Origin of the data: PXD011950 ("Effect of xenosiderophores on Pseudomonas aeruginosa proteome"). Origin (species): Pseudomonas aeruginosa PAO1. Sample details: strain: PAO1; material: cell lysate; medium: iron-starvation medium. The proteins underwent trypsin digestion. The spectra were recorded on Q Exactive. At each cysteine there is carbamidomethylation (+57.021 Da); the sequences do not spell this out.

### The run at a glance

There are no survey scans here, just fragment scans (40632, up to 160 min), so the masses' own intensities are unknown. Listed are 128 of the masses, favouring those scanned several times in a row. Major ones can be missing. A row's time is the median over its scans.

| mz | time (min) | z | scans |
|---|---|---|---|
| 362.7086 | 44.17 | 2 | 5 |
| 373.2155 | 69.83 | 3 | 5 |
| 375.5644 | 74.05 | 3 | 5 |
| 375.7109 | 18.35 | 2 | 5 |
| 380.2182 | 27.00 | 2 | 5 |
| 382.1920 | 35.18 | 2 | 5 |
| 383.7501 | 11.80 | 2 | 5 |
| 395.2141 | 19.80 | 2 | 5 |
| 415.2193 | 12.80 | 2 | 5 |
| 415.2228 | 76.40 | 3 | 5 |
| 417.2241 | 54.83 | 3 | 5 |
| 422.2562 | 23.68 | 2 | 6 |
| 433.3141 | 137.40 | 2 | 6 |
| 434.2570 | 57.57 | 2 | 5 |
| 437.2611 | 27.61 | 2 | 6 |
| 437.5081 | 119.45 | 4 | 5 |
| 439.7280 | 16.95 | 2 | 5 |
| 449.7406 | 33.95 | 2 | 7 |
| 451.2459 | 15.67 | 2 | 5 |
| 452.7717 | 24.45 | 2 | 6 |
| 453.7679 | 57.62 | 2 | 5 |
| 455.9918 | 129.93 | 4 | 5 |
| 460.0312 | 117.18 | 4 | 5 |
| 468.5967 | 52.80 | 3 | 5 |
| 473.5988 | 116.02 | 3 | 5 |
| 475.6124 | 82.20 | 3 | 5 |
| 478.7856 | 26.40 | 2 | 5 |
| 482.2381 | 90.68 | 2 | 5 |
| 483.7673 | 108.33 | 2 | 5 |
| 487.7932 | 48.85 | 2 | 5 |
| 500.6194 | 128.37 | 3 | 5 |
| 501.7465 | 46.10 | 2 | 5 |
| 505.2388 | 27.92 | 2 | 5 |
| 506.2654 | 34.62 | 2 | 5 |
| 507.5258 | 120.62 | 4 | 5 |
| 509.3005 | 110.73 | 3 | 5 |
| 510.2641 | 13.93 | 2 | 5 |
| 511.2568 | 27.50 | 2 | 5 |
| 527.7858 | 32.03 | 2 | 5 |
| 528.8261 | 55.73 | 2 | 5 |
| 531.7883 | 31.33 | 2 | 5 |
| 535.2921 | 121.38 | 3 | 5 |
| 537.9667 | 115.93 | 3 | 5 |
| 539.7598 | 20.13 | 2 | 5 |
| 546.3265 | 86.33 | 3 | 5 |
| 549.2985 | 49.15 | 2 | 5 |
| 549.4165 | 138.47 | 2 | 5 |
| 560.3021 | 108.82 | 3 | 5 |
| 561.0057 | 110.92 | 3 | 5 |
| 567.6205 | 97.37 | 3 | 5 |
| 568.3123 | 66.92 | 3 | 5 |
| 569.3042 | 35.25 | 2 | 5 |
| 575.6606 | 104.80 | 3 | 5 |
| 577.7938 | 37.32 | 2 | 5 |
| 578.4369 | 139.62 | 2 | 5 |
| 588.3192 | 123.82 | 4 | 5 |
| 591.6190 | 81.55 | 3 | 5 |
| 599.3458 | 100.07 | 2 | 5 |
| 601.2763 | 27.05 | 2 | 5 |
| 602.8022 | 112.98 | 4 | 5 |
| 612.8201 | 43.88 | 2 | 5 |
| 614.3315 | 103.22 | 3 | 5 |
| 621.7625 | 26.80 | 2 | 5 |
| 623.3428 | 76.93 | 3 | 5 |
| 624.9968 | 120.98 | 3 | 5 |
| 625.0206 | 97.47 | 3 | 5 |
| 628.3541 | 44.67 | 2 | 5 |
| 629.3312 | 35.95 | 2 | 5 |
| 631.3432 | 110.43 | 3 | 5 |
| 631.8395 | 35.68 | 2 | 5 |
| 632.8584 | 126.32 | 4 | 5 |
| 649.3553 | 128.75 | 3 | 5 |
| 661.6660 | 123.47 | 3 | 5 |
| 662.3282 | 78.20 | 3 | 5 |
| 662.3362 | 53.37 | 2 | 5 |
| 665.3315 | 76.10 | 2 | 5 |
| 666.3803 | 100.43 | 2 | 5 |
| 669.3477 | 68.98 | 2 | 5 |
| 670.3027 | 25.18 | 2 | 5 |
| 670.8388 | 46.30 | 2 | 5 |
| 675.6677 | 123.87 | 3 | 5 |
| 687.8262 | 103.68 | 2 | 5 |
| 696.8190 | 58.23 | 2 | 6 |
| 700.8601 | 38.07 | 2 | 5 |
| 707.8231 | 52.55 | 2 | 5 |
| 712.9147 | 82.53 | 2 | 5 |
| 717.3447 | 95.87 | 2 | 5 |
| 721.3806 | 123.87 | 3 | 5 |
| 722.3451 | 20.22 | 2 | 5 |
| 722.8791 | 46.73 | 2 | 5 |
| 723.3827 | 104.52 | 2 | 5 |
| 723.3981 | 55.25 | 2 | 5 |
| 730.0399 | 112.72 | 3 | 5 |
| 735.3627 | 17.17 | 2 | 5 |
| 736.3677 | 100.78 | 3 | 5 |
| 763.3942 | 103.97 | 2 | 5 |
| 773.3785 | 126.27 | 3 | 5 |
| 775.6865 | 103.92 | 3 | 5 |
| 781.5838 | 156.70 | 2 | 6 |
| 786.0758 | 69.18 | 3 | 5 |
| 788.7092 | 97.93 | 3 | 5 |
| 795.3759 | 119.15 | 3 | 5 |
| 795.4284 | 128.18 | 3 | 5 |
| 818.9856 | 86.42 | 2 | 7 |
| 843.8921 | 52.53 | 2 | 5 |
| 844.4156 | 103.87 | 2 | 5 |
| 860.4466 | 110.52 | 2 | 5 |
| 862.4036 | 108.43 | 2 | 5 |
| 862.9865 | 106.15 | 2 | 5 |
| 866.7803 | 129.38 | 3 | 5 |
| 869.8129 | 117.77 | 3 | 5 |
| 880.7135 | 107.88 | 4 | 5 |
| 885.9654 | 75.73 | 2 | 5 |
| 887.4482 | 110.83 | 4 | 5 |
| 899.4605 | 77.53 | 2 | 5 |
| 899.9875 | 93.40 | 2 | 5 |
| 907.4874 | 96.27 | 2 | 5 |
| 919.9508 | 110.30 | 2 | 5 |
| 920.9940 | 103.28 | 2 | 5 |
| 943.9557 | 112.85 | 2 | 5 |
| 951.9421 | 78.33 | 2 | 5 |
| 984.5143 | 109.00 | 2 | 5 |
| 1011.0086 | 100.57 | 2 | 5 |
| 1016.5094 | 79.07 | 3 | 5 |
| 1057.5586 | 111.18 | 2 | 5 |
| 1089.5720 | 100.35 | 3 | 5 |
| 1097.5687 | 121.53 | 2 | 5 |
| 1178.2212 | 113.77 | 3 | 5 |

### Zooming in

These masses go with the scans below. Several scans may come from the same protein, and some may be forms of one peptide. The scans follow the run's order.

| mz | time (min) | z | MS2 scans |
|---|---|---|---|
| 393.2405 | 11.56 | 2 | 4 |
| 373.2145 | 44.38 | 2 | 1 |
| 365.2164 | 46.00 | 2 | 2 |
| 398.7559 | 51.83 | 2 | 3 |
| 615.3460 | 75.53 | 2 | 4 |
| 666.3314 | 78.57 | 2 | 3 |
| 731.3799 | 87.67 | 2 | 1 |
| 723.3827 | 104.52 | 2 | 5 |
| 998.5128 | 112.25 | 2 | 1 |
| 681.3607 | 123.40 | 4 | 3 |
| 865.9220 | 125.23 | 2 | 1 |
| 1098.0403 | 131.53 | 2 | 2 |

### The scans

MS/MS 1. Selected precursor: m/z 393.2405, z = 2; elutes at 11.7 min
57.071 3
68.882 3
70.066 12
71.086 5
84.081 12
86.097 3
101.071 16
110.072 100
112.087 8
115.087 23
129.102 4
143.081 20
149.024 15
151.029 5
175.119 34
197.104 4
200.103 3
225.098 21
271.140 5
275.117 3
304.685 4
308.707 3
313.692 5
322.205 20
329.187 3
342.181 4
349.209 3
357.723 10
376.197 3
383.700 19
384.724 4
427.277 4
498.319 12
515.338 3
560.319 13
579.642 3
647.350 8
Peak annotations:
175.119: y1 +R
515.338: y4 +ALR
322.205: y5^2 +Q
357.723: y6^2 +A
143.081: b2 +AA
271.140: b3 +Q
342.181: b4 +A
427.277: y3-17
498.319: y4-17
313.692: y5-17^2
349.209: y6-17^2
115.087: a2
384.724: parent-17^2
86.097: imm. L/I
101.071: imm. Q
112.087: imm. R-17
Peptide call: AAQALRR [0.80] / something else [0.20]
From: Pyochelin synthetase PchF (pchF, Q9HWG4), if the peptide is right

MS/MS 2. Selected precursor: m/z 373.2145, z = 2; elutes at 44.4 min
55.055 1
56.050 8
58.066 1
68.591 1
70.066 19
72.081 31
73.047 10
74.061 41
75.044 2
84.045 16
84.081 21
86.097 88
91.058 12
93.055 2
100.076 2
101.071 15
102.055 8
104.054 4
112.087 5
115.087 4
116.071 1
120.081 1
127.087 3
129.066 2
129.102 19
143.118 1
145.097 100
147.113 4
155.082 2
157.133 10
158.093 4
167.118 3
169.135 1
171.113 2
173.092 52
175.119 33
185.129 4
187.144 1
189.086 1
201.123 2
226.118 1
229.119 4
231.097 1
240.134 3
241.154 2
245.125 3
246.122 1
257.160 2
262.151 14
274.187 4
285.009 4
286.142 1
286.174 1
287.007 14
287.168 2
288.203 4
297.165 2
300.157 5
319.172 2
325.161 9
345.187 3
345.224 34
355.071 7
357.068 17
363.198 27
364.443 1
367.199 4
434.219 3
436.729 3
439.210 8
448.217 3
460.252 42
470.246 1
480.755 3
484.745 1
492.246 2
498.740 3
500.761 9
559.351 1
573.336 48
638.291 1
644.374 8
Peak annotations:
175.119: y1 +R
274.187: y2 +V
345.224: y3 +A
460.252: y4 +D
573.336: y5 +L
287.168: y5^2
644.374: y6 +A
173.092: b2 +TA
286.174: b3 +L
158.093: y1-17
257.160: y2-17
155.082: b2-18
74.061: a1
145.097: a2
143.118: internal AV-28
157.133: internal AL-28
171.113: internal AV
185.129: internal AL
201.123: internal LD-28
229.119: internal LD
286.142: internal DAV
300.157: internal ALD
72.081: imm. V
86.097: imm. L/I
112.087: imm. R-17
Peptide call: TALDAVR [0.99]
From: Pyochelin synthetase PchF (pchF, Q9HWG4)

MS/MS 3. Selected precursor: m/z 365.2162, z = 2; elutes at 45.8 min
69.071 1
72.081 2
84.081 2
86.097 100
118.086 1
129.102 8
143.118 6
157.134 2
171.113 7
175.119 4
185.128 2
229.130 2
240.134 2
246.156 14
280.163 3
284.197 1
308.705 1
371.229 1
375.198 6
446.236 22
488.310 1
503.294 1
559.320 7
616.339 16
Peak annotations:
175.119: y1 +R
246.156: y2 +A
375.198: y3 +E
446.236: y4 +A
559.320: y5 +I
280.163: y5^2
616.339: y6 +G
171.113: b2 +LG
284.197: b3 +I
229.130: y2-17
143.118: a2
157.134: internal IA-28
185.128: internal IA
86.097: imm. L/I
Peptide call: LGIAEAR [0.98]
From: Pyochelin synthetase PchF (pchF, Q9HWG4)

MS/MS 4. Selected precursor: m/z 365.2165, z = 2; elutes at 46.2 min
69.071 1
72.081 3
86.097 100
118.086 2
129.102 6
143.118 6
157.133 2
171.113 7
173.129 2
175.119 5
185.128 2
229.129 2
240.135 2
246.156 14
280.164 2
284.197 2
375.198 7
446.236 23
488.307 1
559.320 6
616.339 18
The same precursor as scan 3 and at about the same time. Recurring here: scan 3's b3, y1, y2, y3, y4, y5, y5^2 and y6.
Peak annotations:
175.119: y1 +R
246.156: y2 +A
375.198: y3 +E
446.236: y4 +A
559.320: y5 +I
280.164: y5^2
616.339: y6 +G
171.113: b2 +LG
284.197: b3 +I
229.129: y2-17
143.118: a2
157.133: internal IA-28
185.128: internal IA
86.097: imm. L/I
Peptide call: LGIAEAR [0.98]
From: Pyochelin synthetase PchF (pchF, Q9HWG4)

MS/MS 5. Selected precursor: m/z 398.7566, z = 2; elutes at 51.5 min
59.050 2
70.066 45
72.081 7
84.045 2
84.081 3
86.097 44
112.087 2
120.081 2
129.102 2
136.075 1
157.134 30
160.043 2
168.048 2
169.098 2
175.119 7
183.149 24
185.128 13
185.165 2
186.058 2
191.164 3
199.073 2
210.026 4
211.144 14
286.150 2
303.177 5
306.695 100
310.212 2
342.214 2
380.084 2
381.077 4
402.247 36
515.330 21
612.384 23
Peak annotations:
175.119: y1 +R
303.177: y2 +Q
402.247: y3 +V
515.330: y4 +L
612.384: y5 +P
306.695: y5^2
342.214: y6^2 +A
185.128: b2 +LA
286.150: y2-17
157.134: a2
169.098: internal AP
183.149: internal PL-28
211.144: internal PL
310.212: internal PLV
70.066: imm. P
72.081: imm. V
84.045: imm. Q-17
86.097: imm. L/I
112.087: imm. R-17
Peptide call: LAPLVQR [0.99]
From: Pyochelin synthetase PchF (pchF, Q9HWG4)

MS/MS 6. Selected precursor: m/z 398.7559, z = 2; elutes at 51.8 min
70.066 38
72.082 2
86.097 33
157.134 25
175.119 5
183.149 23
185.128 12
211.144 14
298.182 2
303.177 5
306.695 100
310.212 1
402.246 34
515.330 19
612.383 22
The same precursor as scan 5 and at about the same time. Recurring here: scan 5's b2, y1, y2, y3, y4, y5 and y5^2.
Peak annotations:
175.119: y1 +R
303.177: y2 +Q
402.246: y3 +V
515.330: y4 +L
612.383: y5 +P
306.695: y5^2
185.128: b2 +LA
298.182: y5-17^2
157.134: a2
183.149: internal PL-28
211.144: internal PL
310.212: internal PLV
70.066: imm. P
72.082: imm. V
86.097: imm. L/I
Peptide call: LAPLVQR [0.99]
From: Pyochelin synthetase PchF (pchF, Q9HWG4)

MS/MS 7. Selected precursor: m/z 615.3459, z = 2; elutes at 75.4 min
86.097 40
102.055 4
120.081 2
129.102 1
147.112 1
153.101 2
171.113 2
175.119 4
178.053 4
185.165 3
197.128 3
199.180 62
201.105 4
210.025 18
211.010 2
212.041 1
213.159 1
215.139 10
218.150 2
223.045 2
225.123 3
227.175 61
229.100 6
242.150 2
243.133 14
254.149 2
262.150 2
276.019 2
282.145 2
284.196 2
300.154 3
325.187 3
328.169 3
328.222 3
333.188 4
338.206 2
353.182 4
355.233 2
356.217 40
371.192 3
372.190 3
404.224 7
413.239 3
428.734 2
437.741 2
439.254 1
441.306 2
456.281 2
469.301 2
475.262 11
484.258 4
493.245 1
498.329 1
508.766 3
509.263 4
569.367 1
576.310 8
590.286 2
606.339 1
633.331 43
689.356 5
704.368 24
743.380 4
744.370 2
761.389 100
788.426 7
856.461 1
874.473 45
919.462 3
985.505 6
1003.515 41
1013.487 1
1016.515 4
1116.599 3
Peak annotations:
175.119: y1 +R
262.150: y2 +S
333.188: y3 +A
404.224: y4 +A
475.262: y5 +A
576.310: y6 +T
633.331: y7 +G
704.368: y8 +A
761.389: y9 +G
874.473: y10 +L
437.741: y10^2
1003.515: y11 +E
1116.599: y12 +L
227.175: b2 +LL
356.217: b3 +E
469.301: b4 +L
743.380: y9-18
372.190: y9-18^2
856.461: y10-18
428.734: y10-18^2
985.505: y11-18
338.206: b3-18
199.180: a2
328.222: a3
441.306: a4
606.339: parent-18^2
171.113: internal LG
215.139: internal LE-28
225.123: internal LE-18
242.150: internal LGA
243.133: internal LE
282.145: internal ELG-18
300.154: internal ELG
371.192: internal ELGA
413.239: internal LELG
86.097: imm. L/I
102.055: imm. E
Peptide call: LLELGAGTAAASR [0.99]
From: Pyochelin synthetase PchF (pchF, Q9HWG4)

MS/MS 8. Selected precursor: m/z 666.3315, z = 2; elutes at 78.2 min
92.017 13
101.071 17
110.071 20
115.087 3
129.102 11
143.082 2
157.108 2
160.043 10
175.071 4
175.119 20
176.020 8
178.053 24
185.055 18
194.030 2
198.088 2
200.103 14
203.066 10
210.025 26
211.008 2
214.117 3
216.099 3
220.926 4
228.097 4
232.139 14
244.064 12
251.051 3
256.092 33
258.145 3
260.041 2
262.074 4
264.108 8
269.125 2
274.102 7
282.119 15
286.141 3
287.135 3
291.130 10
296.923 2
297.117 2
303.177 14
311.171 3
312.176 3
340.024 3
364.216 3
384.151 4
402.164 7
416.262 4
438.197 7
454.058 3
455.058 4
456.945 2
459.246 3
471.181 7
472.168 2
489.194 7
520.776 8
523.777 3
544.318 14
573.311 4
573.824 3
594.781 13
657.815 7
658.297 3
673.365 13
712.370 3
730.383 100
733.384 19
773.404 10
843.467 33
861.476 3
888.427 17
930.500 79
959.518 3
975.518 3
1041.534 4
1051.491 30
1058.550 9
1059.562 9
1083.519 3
Peak annotations:
175.119: y1 +R
232.139: y2 +G
303.177: y3 +A
416.262: y4 +L
544.318: y5 +Q
673.365: y6 +E
730.383: y7 +G
843.467: y8 +L
930.500: y9 +S
1058.550: y10 +Q
203.066: b2 +DS
274.102: b3 +A
402.164: b4 +Q
489.194: b5 +S
157.108: y1-18
712.370: y7-18
1041.534: y10-17
520.776: y10-18^2
185.055: b2-18
256.092: b3-18
384.151: b4-18
471.181: b5-18
472.168: b5-17
175.071: a2
657.815: parent-17^2
198.088: internal QS-18
200.103: internal AQ
216.099: internal QS
258.145: internal SLG
269.125: internal SAQ-18
287.135: internal SAQ
101.071: imm. Q
1059.562: y10 isotope
Peptide call: DSAQSLGEQLAGR [0.99]
From: Pyochelin synthetase PchF (pchF, Q9HWG4)
Further peaks fit a co-eluting peptide: SGHYDNTVFHR (2+, m/z 666.81): b3 282.119, y2 312.176, y3 459.246, y6 773.404, y7 888.427, y8 1051.491

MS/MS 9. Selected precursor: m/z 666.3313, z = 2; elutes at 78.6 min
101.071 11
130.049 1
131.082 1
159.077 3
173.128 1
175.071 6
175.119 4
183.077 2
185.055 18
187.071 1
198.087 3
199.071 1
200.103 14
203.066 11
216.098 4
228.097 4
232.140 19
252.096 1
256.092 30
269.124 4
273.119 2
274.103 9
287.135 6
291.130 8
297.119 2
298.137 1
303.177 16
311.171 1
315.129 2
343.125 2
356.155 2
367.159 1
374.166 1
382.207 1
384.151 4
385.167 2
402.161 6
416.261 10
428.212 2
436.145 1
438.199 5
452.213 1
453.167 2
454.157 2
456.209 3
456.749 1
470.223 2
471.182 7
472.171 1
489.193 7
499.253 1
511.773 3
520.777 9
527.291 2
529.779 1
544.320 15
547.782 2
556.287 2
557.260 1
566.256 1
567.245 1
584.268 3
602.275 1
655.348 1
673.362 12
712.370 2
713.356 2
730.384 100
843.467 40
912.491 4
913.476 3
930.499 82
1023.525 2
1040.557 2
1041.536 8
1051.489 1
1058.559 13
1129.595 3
Same precursor as scan 8 and at about the same time. Shared peaks include that scan's y3, y4, y5, y6, y7, y8, y9 and y10.
Peak annotations:
175.119: y1 +R
232.140: y2 +G
303.177: y3 +A
416.261: y4 +L
544.320: y5 +Q
673.362: y6 +E
730.384: y7 +G
843.467: y8 +L
930.499: y9 +S
1058.559: y10 +Q
529.779: y10^2
1129.595: y11 +A
203.066: b2 +DS
274.103: b3 +A
402.161: b4 +Q
489.193: b5 +S
602.275: b6 +L
527.291: y5-17
655.348: y6-18
712.370: y7-18
713.356: y7-17
912.491: y9-18
913.476: y9-17
456.749: y9-18^2
1041.536: y10-17
520.777: y10-18^2
185.055: b2-18
256.092: b3-18
384.151: b4-18
471.182: b5-18
472.171: b5-17
584.268: b6-18
175.071: a2
374.166: a4
131.082: internal SA-28
159.077: internal SA
187.071: internal GE
198.087: internal QS-18
200.103: internal AQ
216.098: internal QS
269.124: internal SAQ-18
287.135: internal SAQ
297.119: internal GEQ-18
315.129: internal GEQ
428.212: internal LGEQ
101.071: imm. Q
Peptide call: DSAQSLGEQLAGR [0.99]
From: Pyochelin synthetase PchF (pchF, Q9HWG4)

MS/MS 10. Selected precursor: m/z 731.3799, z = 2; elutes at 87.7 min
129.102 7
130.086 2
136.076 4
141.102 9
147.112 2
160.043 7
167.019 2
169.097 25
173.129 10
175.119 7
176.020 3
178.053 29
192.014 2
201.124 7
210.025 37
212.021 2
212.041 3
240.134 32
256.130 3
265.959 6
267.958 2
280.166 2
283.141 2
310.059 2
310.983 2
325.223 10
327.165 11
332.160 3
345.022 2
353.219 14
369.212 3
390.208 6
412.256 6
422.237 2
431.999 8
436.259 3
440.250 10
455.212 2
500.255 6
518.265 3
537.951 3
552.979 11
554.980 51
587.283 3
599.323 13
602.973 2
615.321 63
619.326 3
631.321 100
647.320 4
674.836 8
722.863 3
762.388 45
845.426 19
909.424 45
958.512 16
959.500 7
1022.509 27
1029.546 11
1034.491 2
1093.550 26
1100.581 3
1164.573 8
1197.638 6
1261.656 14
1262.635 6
Peak annotations:
175.119: y1 +R
390.208: y4 +GSA
518.265: y5 +Q
615.321: y6 +P
762.388: y7 +F
909.424: y8 +M(+15.99)
455.212: y8^2
1022.509: y9 +L
1093.550: y10 +A
1164.573: y11 +A
631.321: y12^2 +P
674.836: y13^2 +S
201.124: b2 +IS
369.212: b4 +PA
440.250: b5 +A
500.255: y5-18
845.426: y8-64
958.512: y9-64
1029.546: y10-64
1100.581: y11-64
1197.638: y12-64
599.323: y12-64^2
280.166: b3-18
422.237: b5-18
173.129: a2
412.256: a5
722.863: parent-17^2
141.102: internal PA-28
169.097: internal PA
240.134: internal PAA
256.130: internal SPA
283.141: internal PQG
327.165: internal SPAA
353.219: internal PAAL
647.320: internal PAALM(+15.99)F
Peptide call: ISPAALM(+15.99)FPQGSAR [0.99]
From: Pyochelin synthetase PchF (pchF, Q9HWG4)

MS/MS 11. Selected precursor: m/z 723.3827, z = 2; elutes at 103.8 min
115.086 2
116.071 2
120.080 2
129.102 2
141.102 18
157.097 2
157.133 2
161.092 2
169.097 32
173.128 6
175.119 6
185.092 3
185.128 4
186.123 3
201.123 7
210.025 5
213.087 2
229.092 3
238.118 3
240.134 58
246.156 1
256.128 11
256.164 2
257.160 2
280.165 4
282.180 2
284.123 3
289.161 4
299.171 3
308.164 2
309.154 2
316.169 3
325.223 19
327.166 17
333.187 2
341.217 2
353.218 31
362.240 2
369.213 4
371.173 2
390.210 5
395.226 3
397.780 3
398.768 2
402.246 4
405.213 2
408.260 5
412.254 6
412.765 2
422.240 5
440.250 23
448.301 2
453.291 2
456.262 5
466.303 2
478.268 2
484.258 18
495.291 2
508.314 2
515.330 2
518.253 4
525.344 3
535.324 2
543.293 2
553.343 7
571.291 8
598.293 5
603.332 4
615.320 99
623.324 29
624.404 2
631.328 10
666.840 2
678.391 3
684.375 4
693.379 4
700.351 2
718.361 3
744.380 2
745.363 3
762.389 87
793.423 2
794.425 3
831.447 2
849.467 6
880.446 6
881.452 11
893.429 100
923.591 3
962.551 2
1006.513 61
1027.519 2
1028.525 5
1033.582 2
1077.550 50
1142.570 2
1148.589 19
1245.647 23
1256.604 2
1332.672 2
Relative to scan 10, this peptide measures about 15.99 Da lighter. Shared peaks include scan 10's b2, b4, b5, y1, y4, y6 and y7. Moved by the same mass, divided by the ion's charge: that scan's y8 to 893.429, y9 to 1006.513, y10 to 1077.550, y11 to 1148.589, y12^2 to 623.324.
Peak annotations:
175.119: y1 +R
246.156: y2 +A
333.187: y3 +S
390.210: y4 +G
615.320: y6 +PQ
762.389: y7 +F
893.429: y8 +M
1006.513: y9 +L
1077.550: y10 +A
1148.589: y11 +A
1245.647: y12 +P
623.324: y12^2
1332.672: y13 +S
666.840: y13^2
201.123: b2 +IS
369.213: b4 +PA
440.250: b5 +A
684.375: b7 +LM
831.447: b8 +F
598.293: y6-17
744.380: y7-18
745.363: y7-17
280.165: b3-18
422.240: b5-18
535.324: b6-18
173.128: a2
341.217: a4
412.254: a5
141.102: internal PA-28
157.097: internal SP-28
157.133: internal AL-28
169.097: internal PA
185.092: internal SP
185.128: internal AL
238.118: internal SPA-18
240.134: internal PAA
256.128: internal SPA
256.164: internal AAL
316.169: internal ALM
327.166: internal SPAA
353.218: internal PAAL
484.258: internal PAALM
631.328: internal PAALMF
120.080: imm. F
Peptide call: ISPAALMFPQGSAR [0.99]
From: Pyochelin synthetase PchF (pchF, Q9HWG4)

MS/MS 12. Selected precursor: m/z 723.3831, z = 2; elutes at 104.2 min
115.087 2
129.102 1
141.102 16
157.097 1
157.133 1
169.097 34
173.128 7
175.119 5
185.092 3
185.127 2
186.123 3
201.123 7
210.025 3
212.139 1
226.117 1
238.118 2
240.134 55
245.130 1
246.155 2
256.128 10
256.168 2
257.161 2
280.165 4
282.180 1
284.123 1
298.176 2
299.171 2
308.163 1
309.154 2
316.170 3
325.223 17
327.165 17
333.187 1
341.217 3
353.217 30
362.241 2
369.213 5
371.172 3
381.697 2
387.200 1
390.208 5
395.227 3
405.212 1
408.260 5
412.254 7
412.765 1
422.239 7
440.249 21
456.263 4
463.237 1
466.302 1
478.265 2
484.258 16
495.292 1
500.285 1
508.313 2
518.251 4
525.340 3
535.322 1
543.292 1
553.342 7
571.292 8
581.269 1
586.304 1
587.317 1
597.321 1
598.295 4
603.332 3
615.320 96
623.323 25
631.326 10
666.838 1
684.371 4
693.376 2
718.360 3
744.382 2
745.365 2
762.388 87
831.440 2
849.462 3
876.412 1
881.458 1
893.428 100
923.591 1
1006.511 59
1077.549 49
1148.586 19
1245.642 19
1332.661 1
The same precursor as scan 11 and at about the same time. Recurring here: that scan's y8, y9, y10, y11, y12, y12^2, y13 and y13^2.
Peak annotations:
175.119: y1 +R
246.155: y2 +A
333.187: y3 +S
390.208: y4 +G
615.320: y6 +PQ
762.388: y7 +F
381.697: y7^2
893.428: y8 +M
1006.511: y9 +L
1077.549: y10 +A
1148.586: y11 +A
1245.642: y12 +P
623.323: y12^2
1332.661: y13 +S
666.838: y13^2
201.123: b2 +IS
298.176: b3 +P
369.213: b4 +A
440.249: b5 +A
684.371: b7 +LM
831.440: b8 +F
598.295: y6-17
744.382: y7-18
745.365: y7-17
280.165: b3-18
422.239: b5-18
535.322: b6-18
173.128: a2
341.217: a4
412.254: a5
141.102: internal PA-28
157.097: internal SP-28
157.133: internal AL-28
169.097: internal PA
185.092: internal SP
185.127: internal AL
226.117: internal PQ
238.118: internal SPA-18
240.134: internal PAA
245.130: internal LM
256.128: internal SPA
316.170: internal ALM
327.165: internal SPAA
353.217: internal PAAL
463.237: internal ALMF
484.258: internal PAALM
631.326: internal PAALMF
Peptide call: ISPAALMFPQGSAR [0.99]
From: Pyochelin synthetase PchF (pchF, Q9HWG4)

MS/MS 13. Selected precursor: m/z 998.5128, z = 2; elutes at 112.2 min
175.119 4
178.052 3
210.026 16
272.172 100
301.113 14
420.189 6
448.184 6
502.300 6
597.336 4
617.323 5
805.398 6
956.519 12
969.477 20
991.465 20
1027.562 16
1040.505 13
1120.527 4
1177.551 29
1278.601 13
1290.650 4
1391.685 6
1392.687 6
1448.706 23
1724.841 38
Peak annotations:
175.119: y1 +R
272.172: y2 +P
969.477: y9
1040.505: y10 +A
1177.551: y11 +H
1290.650: y12 +L
1391.685: y13 +T
956.519: b9
1027.562: b10 +A
1724.841: b17
1392.687: y13 isotope
Peptide call: SLASFVTLHAPVEAGEDPR [0.90]
From: Pyochelin synthetase PchF (pchF, Q9HWG4)

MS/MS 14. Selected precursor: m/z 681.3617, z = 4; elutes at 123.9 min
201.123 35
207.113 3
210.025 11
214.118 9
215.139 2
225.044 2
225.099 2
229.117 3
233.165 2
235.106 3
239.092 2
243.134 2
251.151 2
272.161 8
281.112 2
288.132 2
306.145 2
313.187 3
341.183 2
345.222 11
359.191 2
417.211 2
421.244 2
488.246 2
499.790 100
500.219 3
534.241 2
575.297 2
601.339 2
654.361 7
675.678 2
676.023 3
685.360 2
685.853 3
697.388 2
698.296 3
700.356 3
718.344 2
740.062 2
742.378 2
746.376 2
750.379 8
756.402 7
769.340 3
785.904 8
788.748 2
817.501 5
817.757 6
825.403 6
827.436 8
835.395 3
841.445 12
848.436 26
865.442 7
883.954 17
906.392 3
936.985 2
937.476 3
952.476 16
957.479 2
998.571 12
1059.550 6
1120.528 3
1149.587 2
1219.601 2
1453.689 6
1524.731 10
Peak annotations:
345.222: y3 +AVR
998.571: y9
499.790: y9^2
685.853: y13^2
750.379: y14^2 +E
848.436: y16^2 +PV
883.954: y17^2 +A
952.476: y18^2 +H
1059.550: y20^2 +TL
788.748: y22^3 +FV
817.757: y23^3 +S
841.445: y24^3 +A
201.123: b2 +SL
272.161: b3 +A
359.191: b4 +S
341.183: b4-18
488.246: b5-18
207.113: internal SF-28
215.139: internal TL
229.117: internal VE
235.106: internal SF
251.151: internal LH
288.132: internal ASF-18
306.145: internal ASF
Peptide call: SLASFVTLHAPVEAGEDPRTALDAVR [0.90]
From: Pyochelin synthetase PchF (pchF, Q9HWG4)

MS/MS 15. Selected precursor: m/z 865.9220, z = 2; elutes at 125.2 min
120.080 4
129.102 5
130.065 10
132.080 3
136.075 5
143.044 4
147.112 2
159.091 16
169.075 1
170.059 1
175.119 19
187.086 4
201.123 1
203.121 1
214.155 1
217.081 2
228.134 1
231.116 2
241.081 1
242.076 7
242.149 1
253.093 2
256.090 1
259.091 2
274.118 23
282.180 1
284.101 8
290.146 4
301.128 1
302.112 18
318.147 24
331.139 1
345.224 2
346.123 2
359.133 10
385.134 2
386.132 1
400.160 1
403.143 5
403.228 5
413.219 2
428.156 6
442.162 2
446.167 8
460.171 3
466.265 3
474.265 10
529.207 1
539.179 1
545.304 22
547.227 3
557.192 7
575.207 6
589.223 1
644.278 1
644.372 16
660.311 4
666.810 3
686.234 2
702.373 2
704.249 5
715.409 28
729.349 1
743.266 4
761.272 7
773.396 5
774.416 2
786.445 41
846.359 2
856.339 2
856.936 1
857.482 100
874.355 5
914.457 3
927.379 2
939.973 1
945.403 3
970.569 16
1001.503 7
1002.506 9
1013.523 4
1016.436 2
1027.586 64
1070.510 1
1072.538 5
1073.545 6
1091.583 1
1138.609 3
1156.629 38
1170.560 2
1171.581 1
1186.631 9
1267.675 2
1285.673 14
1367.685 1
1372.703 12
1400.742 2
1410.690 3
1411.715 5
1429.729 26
Peak annotations:
175.119: y1 +R
290.146: y2 +D
403.228: y3 +L
474.265: y4 +A
545.304: y5 +A
644.372: y6 +V
715.409: y7 +A
786.445: y8 +A
857.482: y9 +A
970.569: y10 +I
1027.586: y11 +G
1156.629: y12 +E
1285.673: y13 +E
1372.703: y14 +S
1429.729: y15 +G
302.112: b2 +DW
359.133: b3 +G
446.167: b4 +S
575.207: b5 +E
704.249: b6 +E
761.272: b7 +G
874.355: b8 +I
945.403: b9 +A
1016.436: b10 +A
1138.609: y12-18
1411.715: y15-18
284.101: b2-18
428.156: b4-18
557.192: b5-18
686.234: b6-18
743.266: b7-18
856.339: b8-18
927.379: b9-18
274.118: a2
331.139: a3
846.359: a8
217.081: internal SE
241.081: internal EE-18
242.149: internal GIA
259.091: internal EE
346.123: internal SEE
403.143: internal GSEE
159.091: imm. W
Peptide call: DWGSEEGIAAAVAALDR [0.99]
From: Pyochelin synthetase PchF (pchF, Q9HWG4)

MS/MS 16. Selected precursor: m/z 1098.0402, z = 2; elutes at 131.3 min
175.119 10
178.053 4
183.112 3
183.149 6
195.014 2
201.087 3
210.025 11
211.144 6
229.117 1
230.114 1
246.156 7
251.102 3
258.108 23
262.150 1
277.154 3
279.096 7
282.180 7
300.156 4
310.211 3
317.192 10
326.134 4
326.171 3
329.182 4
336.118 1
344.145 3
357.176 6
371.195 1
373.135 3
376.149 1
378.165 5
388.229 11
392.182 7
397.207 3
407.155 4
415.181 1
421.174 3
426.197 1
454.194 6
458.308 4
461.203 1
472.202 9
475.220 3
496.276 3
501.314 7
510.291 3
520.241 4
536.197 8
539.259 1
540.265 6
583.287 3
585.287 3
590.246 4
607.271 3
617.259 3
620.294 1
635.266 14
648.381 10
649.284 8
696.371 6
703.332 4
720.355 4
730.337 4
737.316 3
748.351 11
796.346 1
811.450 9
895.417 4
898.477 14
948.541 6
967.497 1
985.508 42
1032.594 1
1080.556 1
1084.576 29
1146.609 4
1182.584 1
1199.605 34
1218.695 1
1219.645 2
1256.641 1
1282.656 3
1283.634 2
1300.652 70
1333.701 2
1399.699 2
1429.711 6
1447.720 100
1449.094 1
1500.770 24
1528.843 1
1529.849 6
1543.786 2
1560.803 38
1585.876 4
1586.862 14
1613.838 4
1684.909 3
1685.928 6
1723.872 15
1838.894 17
Peak annotations:
175.119: y1 +R
246.156: y2 +A
317.192: y3 +A
388.229: y4 +A
501.314: y5 +L
648.381: y6 +F
811.450: y7 +Y
898.477: y8 +S
985.508: y9 +S
1084.576: y10 +V
1199.605: y11 +D
1300.652: y12 +T
1447.720: y13 +F
1560.803: y14 +L
1723.872: y15 +Y
1838.894: y16 +D
258.108: b3 +GAE
357.176: b4 +V
472.202: b5 +D
635.266: b6 +Y
748.351: b7 +L
895.417: b8 +F
967.497: y9-18
1182.584: y11-17
1283.634: y12-17
1429.711: y13-18
1543.786: y14-17
454.194: b5-18
617.259: b6-18
730.337: b7-18
230.114: a3
329.182: a4
607.271: a6
720.355: a7
201.087: internal AE
229.117: internal EV
251.102: internal SY
277.154: internal YL
279.096: internal DY
300.156: internal AEV
326.134: internal EVD-18
344.145: internal EVD
378.165: internal VDY
392.182: internal DYL
415.181: internal AEVD
Peptide call: GAEVDYLFTDVSSYFLAAAR [0.99]
From: Pyochelin synthetase PchF (pchF, Q9HWG4)

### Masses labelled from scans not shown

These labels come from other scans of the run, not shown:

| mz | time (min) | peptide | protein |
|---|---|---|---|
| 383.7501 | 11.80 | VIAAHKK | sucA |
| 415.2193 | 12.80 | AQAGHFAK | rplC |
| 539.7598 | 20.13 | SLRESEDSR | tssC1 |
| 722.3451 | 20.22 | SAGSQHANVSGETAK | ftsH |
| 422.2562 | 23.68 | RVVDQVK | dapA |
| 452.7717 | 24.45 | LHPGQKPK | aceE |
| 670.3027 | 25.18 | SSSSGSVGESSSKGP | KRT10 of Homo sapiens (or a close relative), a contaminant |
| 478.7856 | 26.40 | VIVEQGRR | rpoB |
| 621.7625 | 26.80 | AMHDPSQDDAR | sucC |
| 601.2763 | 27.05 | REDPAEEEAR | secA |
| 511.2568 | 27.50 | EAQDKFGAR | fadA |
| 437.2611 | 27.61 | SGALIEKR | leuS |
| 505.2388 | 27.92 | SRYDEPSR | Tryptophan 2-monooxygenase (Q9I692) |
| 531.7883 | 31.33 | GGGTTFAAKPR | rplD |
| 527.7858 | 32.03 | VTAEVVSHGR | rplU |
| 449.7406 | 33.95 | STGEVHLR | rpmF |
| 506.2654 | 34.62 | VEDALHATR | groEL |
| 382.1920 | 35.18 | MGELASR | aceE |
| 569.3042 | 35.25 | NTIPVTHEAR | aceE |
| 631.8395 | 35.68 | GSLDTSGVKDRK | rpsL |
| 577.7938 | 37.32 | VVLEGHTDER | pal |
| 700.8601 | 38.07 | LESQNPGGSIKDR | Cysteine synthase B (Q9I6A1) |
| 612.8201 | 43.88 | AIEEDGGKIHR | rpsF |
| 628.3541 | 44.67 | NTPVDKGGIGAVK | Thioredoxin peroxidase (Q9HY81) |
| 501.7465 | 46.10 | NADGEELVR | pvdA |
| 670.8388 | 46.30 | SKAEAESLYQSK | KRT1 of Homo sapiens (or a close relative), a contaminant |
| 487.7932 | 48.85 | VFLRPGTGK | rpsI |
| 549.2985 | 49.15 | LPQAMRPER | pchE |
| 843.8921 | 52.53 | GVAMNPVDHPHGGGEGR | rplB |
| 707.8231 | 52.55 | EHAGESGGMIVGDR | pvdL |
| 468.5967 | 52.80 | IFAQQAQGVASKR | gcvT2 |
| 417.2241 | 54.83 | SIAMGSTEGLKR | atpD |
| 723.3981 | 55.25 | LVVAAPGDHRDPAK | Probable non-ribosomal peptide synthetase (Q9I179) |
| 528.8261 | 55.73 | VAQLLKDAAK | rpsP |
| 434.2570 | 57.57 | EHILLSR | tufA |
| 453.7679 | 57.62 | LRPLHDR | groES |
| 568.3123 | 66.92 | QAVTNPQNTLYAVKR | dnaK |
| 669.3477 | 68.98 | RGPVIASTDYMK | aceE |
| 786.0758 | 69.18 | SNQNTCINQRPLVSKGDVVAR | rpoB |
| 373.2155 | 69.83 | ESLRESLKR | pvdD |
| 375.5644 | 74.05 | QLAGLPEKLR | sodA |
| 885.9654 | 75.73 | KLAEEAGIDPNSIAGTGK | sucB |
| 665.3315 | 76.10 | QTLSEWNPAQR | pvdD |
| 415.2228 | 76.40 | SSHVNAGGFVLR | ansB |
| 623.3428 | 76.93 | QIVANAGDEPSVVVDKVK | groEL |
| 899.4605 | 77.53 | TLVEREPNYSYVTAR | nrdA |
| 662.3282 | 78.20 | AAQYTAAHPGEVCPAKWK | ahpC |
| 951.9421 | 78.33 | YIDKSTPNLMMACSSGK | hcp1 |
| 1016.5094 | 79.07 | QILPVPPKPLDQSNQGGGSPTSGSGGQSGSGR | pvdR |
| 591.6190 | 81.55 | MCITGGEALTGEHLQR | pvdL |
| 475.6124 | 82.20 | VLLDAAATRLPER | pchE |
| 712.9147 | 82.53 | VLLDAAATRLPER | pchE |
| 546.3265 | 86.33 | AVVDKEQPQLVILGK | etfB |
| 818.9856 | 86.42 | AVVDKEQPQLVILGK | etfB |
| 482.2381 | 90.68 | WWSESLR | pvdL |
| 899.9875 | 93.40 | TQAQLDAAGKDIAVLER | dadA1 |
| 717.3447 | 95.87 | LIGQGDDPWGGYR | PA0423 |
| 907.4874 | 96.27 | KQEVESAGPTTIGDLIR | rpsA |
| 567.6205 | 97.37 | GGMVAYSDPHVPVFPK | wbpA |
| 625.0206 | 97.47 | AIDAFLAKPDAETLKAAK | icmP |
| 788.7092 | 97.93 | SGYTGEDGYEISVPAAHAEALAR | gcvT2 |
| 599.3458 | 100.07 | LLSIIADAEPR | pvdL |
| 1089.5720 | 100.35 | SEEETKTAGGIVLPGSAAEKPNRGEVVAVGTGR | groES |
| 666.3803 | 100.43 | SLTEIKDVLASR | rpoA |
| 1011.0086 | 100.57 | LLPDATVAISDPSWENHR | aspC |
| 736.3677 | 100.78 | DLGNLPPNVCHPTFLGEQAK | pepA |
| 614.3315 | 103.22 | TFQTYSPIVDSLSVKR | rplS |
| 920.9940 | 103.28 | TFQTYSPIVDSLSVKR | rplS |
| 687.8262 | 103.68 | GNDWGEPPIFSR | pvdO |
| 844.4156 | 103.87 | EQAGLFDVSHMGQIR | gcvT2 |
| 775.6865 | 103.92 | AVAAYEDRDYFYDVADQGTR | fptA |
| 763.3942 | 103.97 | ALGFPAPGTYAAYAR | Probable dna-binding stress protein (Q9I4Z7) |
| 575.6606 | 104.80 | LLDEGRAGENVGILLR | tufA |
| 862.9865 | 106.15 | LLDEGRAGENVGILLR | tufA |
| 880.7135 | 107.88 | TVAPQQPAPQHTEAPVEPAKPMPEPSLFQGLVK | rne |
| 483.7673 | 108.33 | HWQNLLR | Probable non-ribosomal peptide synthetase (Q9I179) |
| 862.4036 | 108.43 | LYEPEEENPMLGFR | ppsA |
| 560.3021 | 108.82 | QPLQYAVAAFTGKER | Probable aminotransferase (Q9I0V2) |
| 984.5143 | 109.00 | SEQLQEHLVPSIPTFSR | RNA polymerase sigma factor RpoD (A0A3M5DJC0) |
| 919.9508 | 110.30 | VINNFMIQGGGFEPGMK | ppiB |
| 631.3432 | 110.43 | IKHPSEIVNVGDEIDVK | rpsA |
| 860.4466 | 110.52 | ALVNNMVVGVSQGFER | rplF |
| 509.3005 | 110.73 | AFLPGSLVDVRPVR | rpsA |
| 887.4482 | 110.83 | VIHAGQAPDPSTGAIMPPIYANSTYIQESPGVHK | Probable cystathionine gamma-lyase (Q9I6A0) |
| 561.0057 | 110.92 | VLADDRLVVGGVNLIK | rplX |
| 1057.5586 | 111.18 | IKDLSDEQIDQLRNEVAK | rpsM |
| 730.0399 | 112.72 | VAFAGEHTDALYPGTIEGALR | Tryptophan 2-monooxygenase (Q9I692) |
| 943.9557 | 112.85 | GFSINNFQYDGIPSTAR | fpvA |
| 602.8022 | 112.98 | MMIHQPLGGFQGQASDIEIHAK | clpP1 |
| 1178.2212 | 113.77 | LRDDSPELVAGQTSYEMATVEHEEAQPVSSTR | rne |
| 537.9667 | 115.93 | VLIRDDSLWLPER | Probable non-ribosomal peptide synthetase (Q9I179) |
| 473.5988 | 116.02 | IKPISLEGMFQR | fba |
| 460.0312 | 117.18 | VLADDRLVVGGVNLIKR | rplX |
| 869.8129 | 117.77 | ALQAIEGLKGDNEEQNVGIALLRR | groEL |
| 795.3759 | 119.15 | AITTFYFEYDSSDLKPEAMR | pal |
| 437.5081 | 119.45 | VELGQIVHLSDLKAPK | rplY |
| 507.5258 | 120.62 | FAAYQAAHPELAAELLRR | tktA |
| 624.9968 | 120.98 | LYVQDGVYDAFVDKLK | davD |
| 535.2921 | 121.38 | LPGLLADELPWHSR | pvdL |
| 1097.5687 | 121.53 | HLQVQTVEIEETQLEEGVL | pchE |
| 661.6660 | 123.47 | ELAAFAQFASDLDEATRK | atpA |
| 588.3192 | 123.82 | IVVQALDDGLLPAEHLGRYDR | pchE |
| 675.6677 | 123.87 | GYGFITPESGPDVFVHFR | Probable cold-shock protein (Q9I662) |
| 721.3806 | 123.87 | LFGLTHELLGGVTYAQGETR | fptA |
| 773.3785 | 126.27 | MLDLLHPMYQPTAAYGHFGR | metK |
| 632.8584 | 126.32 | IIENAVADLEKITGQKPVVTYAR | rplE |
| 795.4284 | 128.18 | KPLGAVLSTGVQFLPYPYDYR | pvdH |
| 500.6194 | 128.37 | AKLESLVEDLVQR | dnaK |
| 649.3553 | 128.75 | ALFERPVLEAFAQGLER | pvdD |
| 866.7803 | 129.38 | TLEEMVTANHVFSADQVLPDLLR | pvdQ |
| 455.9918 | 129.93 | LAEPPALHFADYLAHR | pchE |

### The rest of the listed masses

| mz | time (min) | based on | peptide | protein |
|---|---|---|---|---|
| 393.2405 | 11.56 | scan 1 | AAQALRR (uncertain) | pchF, if the peptide is right |
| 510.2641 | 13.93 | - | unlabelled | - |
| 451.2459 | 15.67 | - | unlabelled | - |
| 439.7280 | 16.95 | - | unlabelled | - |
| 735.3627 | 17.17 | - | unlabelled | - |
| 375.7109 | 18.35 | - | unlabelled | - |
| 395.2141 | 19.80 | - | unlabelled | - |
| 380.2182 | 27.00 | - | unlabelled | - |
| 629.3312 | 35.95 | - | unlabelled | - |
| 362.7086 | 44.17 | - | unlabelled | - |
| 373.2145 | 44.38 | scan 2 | TALDAVR | pchF |
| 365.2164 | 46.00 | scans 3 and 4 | LGIAEAR | pchF |
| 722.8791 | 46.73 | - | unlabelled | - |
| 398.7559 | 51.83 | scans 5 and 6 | LAPLVQR | pchF |
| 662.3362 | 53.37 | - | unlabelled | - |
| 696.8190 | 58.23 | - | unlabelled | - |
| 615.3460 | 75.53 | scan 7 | LLELGAGTAAASR | pchF |
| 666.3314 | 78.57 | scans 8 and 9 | DSAQSLGEQLAGR | pchF |
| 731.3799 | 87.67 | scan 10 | ISPAALM(+15.99)FPQGSAR | pchF |
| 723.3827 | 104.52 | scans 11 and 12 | ISPAALMFPQGSAR | pchF |
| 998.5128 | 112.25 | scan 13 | SLASFVTLHAPVEAGEDPR | pchF |
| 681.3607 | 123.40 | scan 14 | SLASFVTLHAPVEAGEDPRTALDAVR | pchF |
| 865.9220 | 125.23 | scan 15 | DWGSEEGIAAAVAALDR | pchF |
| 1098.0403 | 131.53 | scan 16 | GAEVDYLFTDVSSYFLAAAR | pchF |
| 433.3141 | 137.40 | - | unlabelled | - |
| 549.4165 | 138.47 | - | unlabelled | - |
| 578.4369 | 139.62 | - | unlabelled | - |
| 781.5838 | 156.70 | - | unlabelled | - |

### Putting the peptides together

- Scans 2, 3, 4, 5, 6, 7, 8, 9, 10, 11, 12, 13, 14, 15 and 16: 10 peptides of Pyochelin synthetase PchF (pchF, Q9HWG4). These scans cover residues 949-974, 984-1000, 1031-1037, 1098-1124, 1161-1173 and 1179-1205 of its 1809 residues. Scan 1 may belong here too.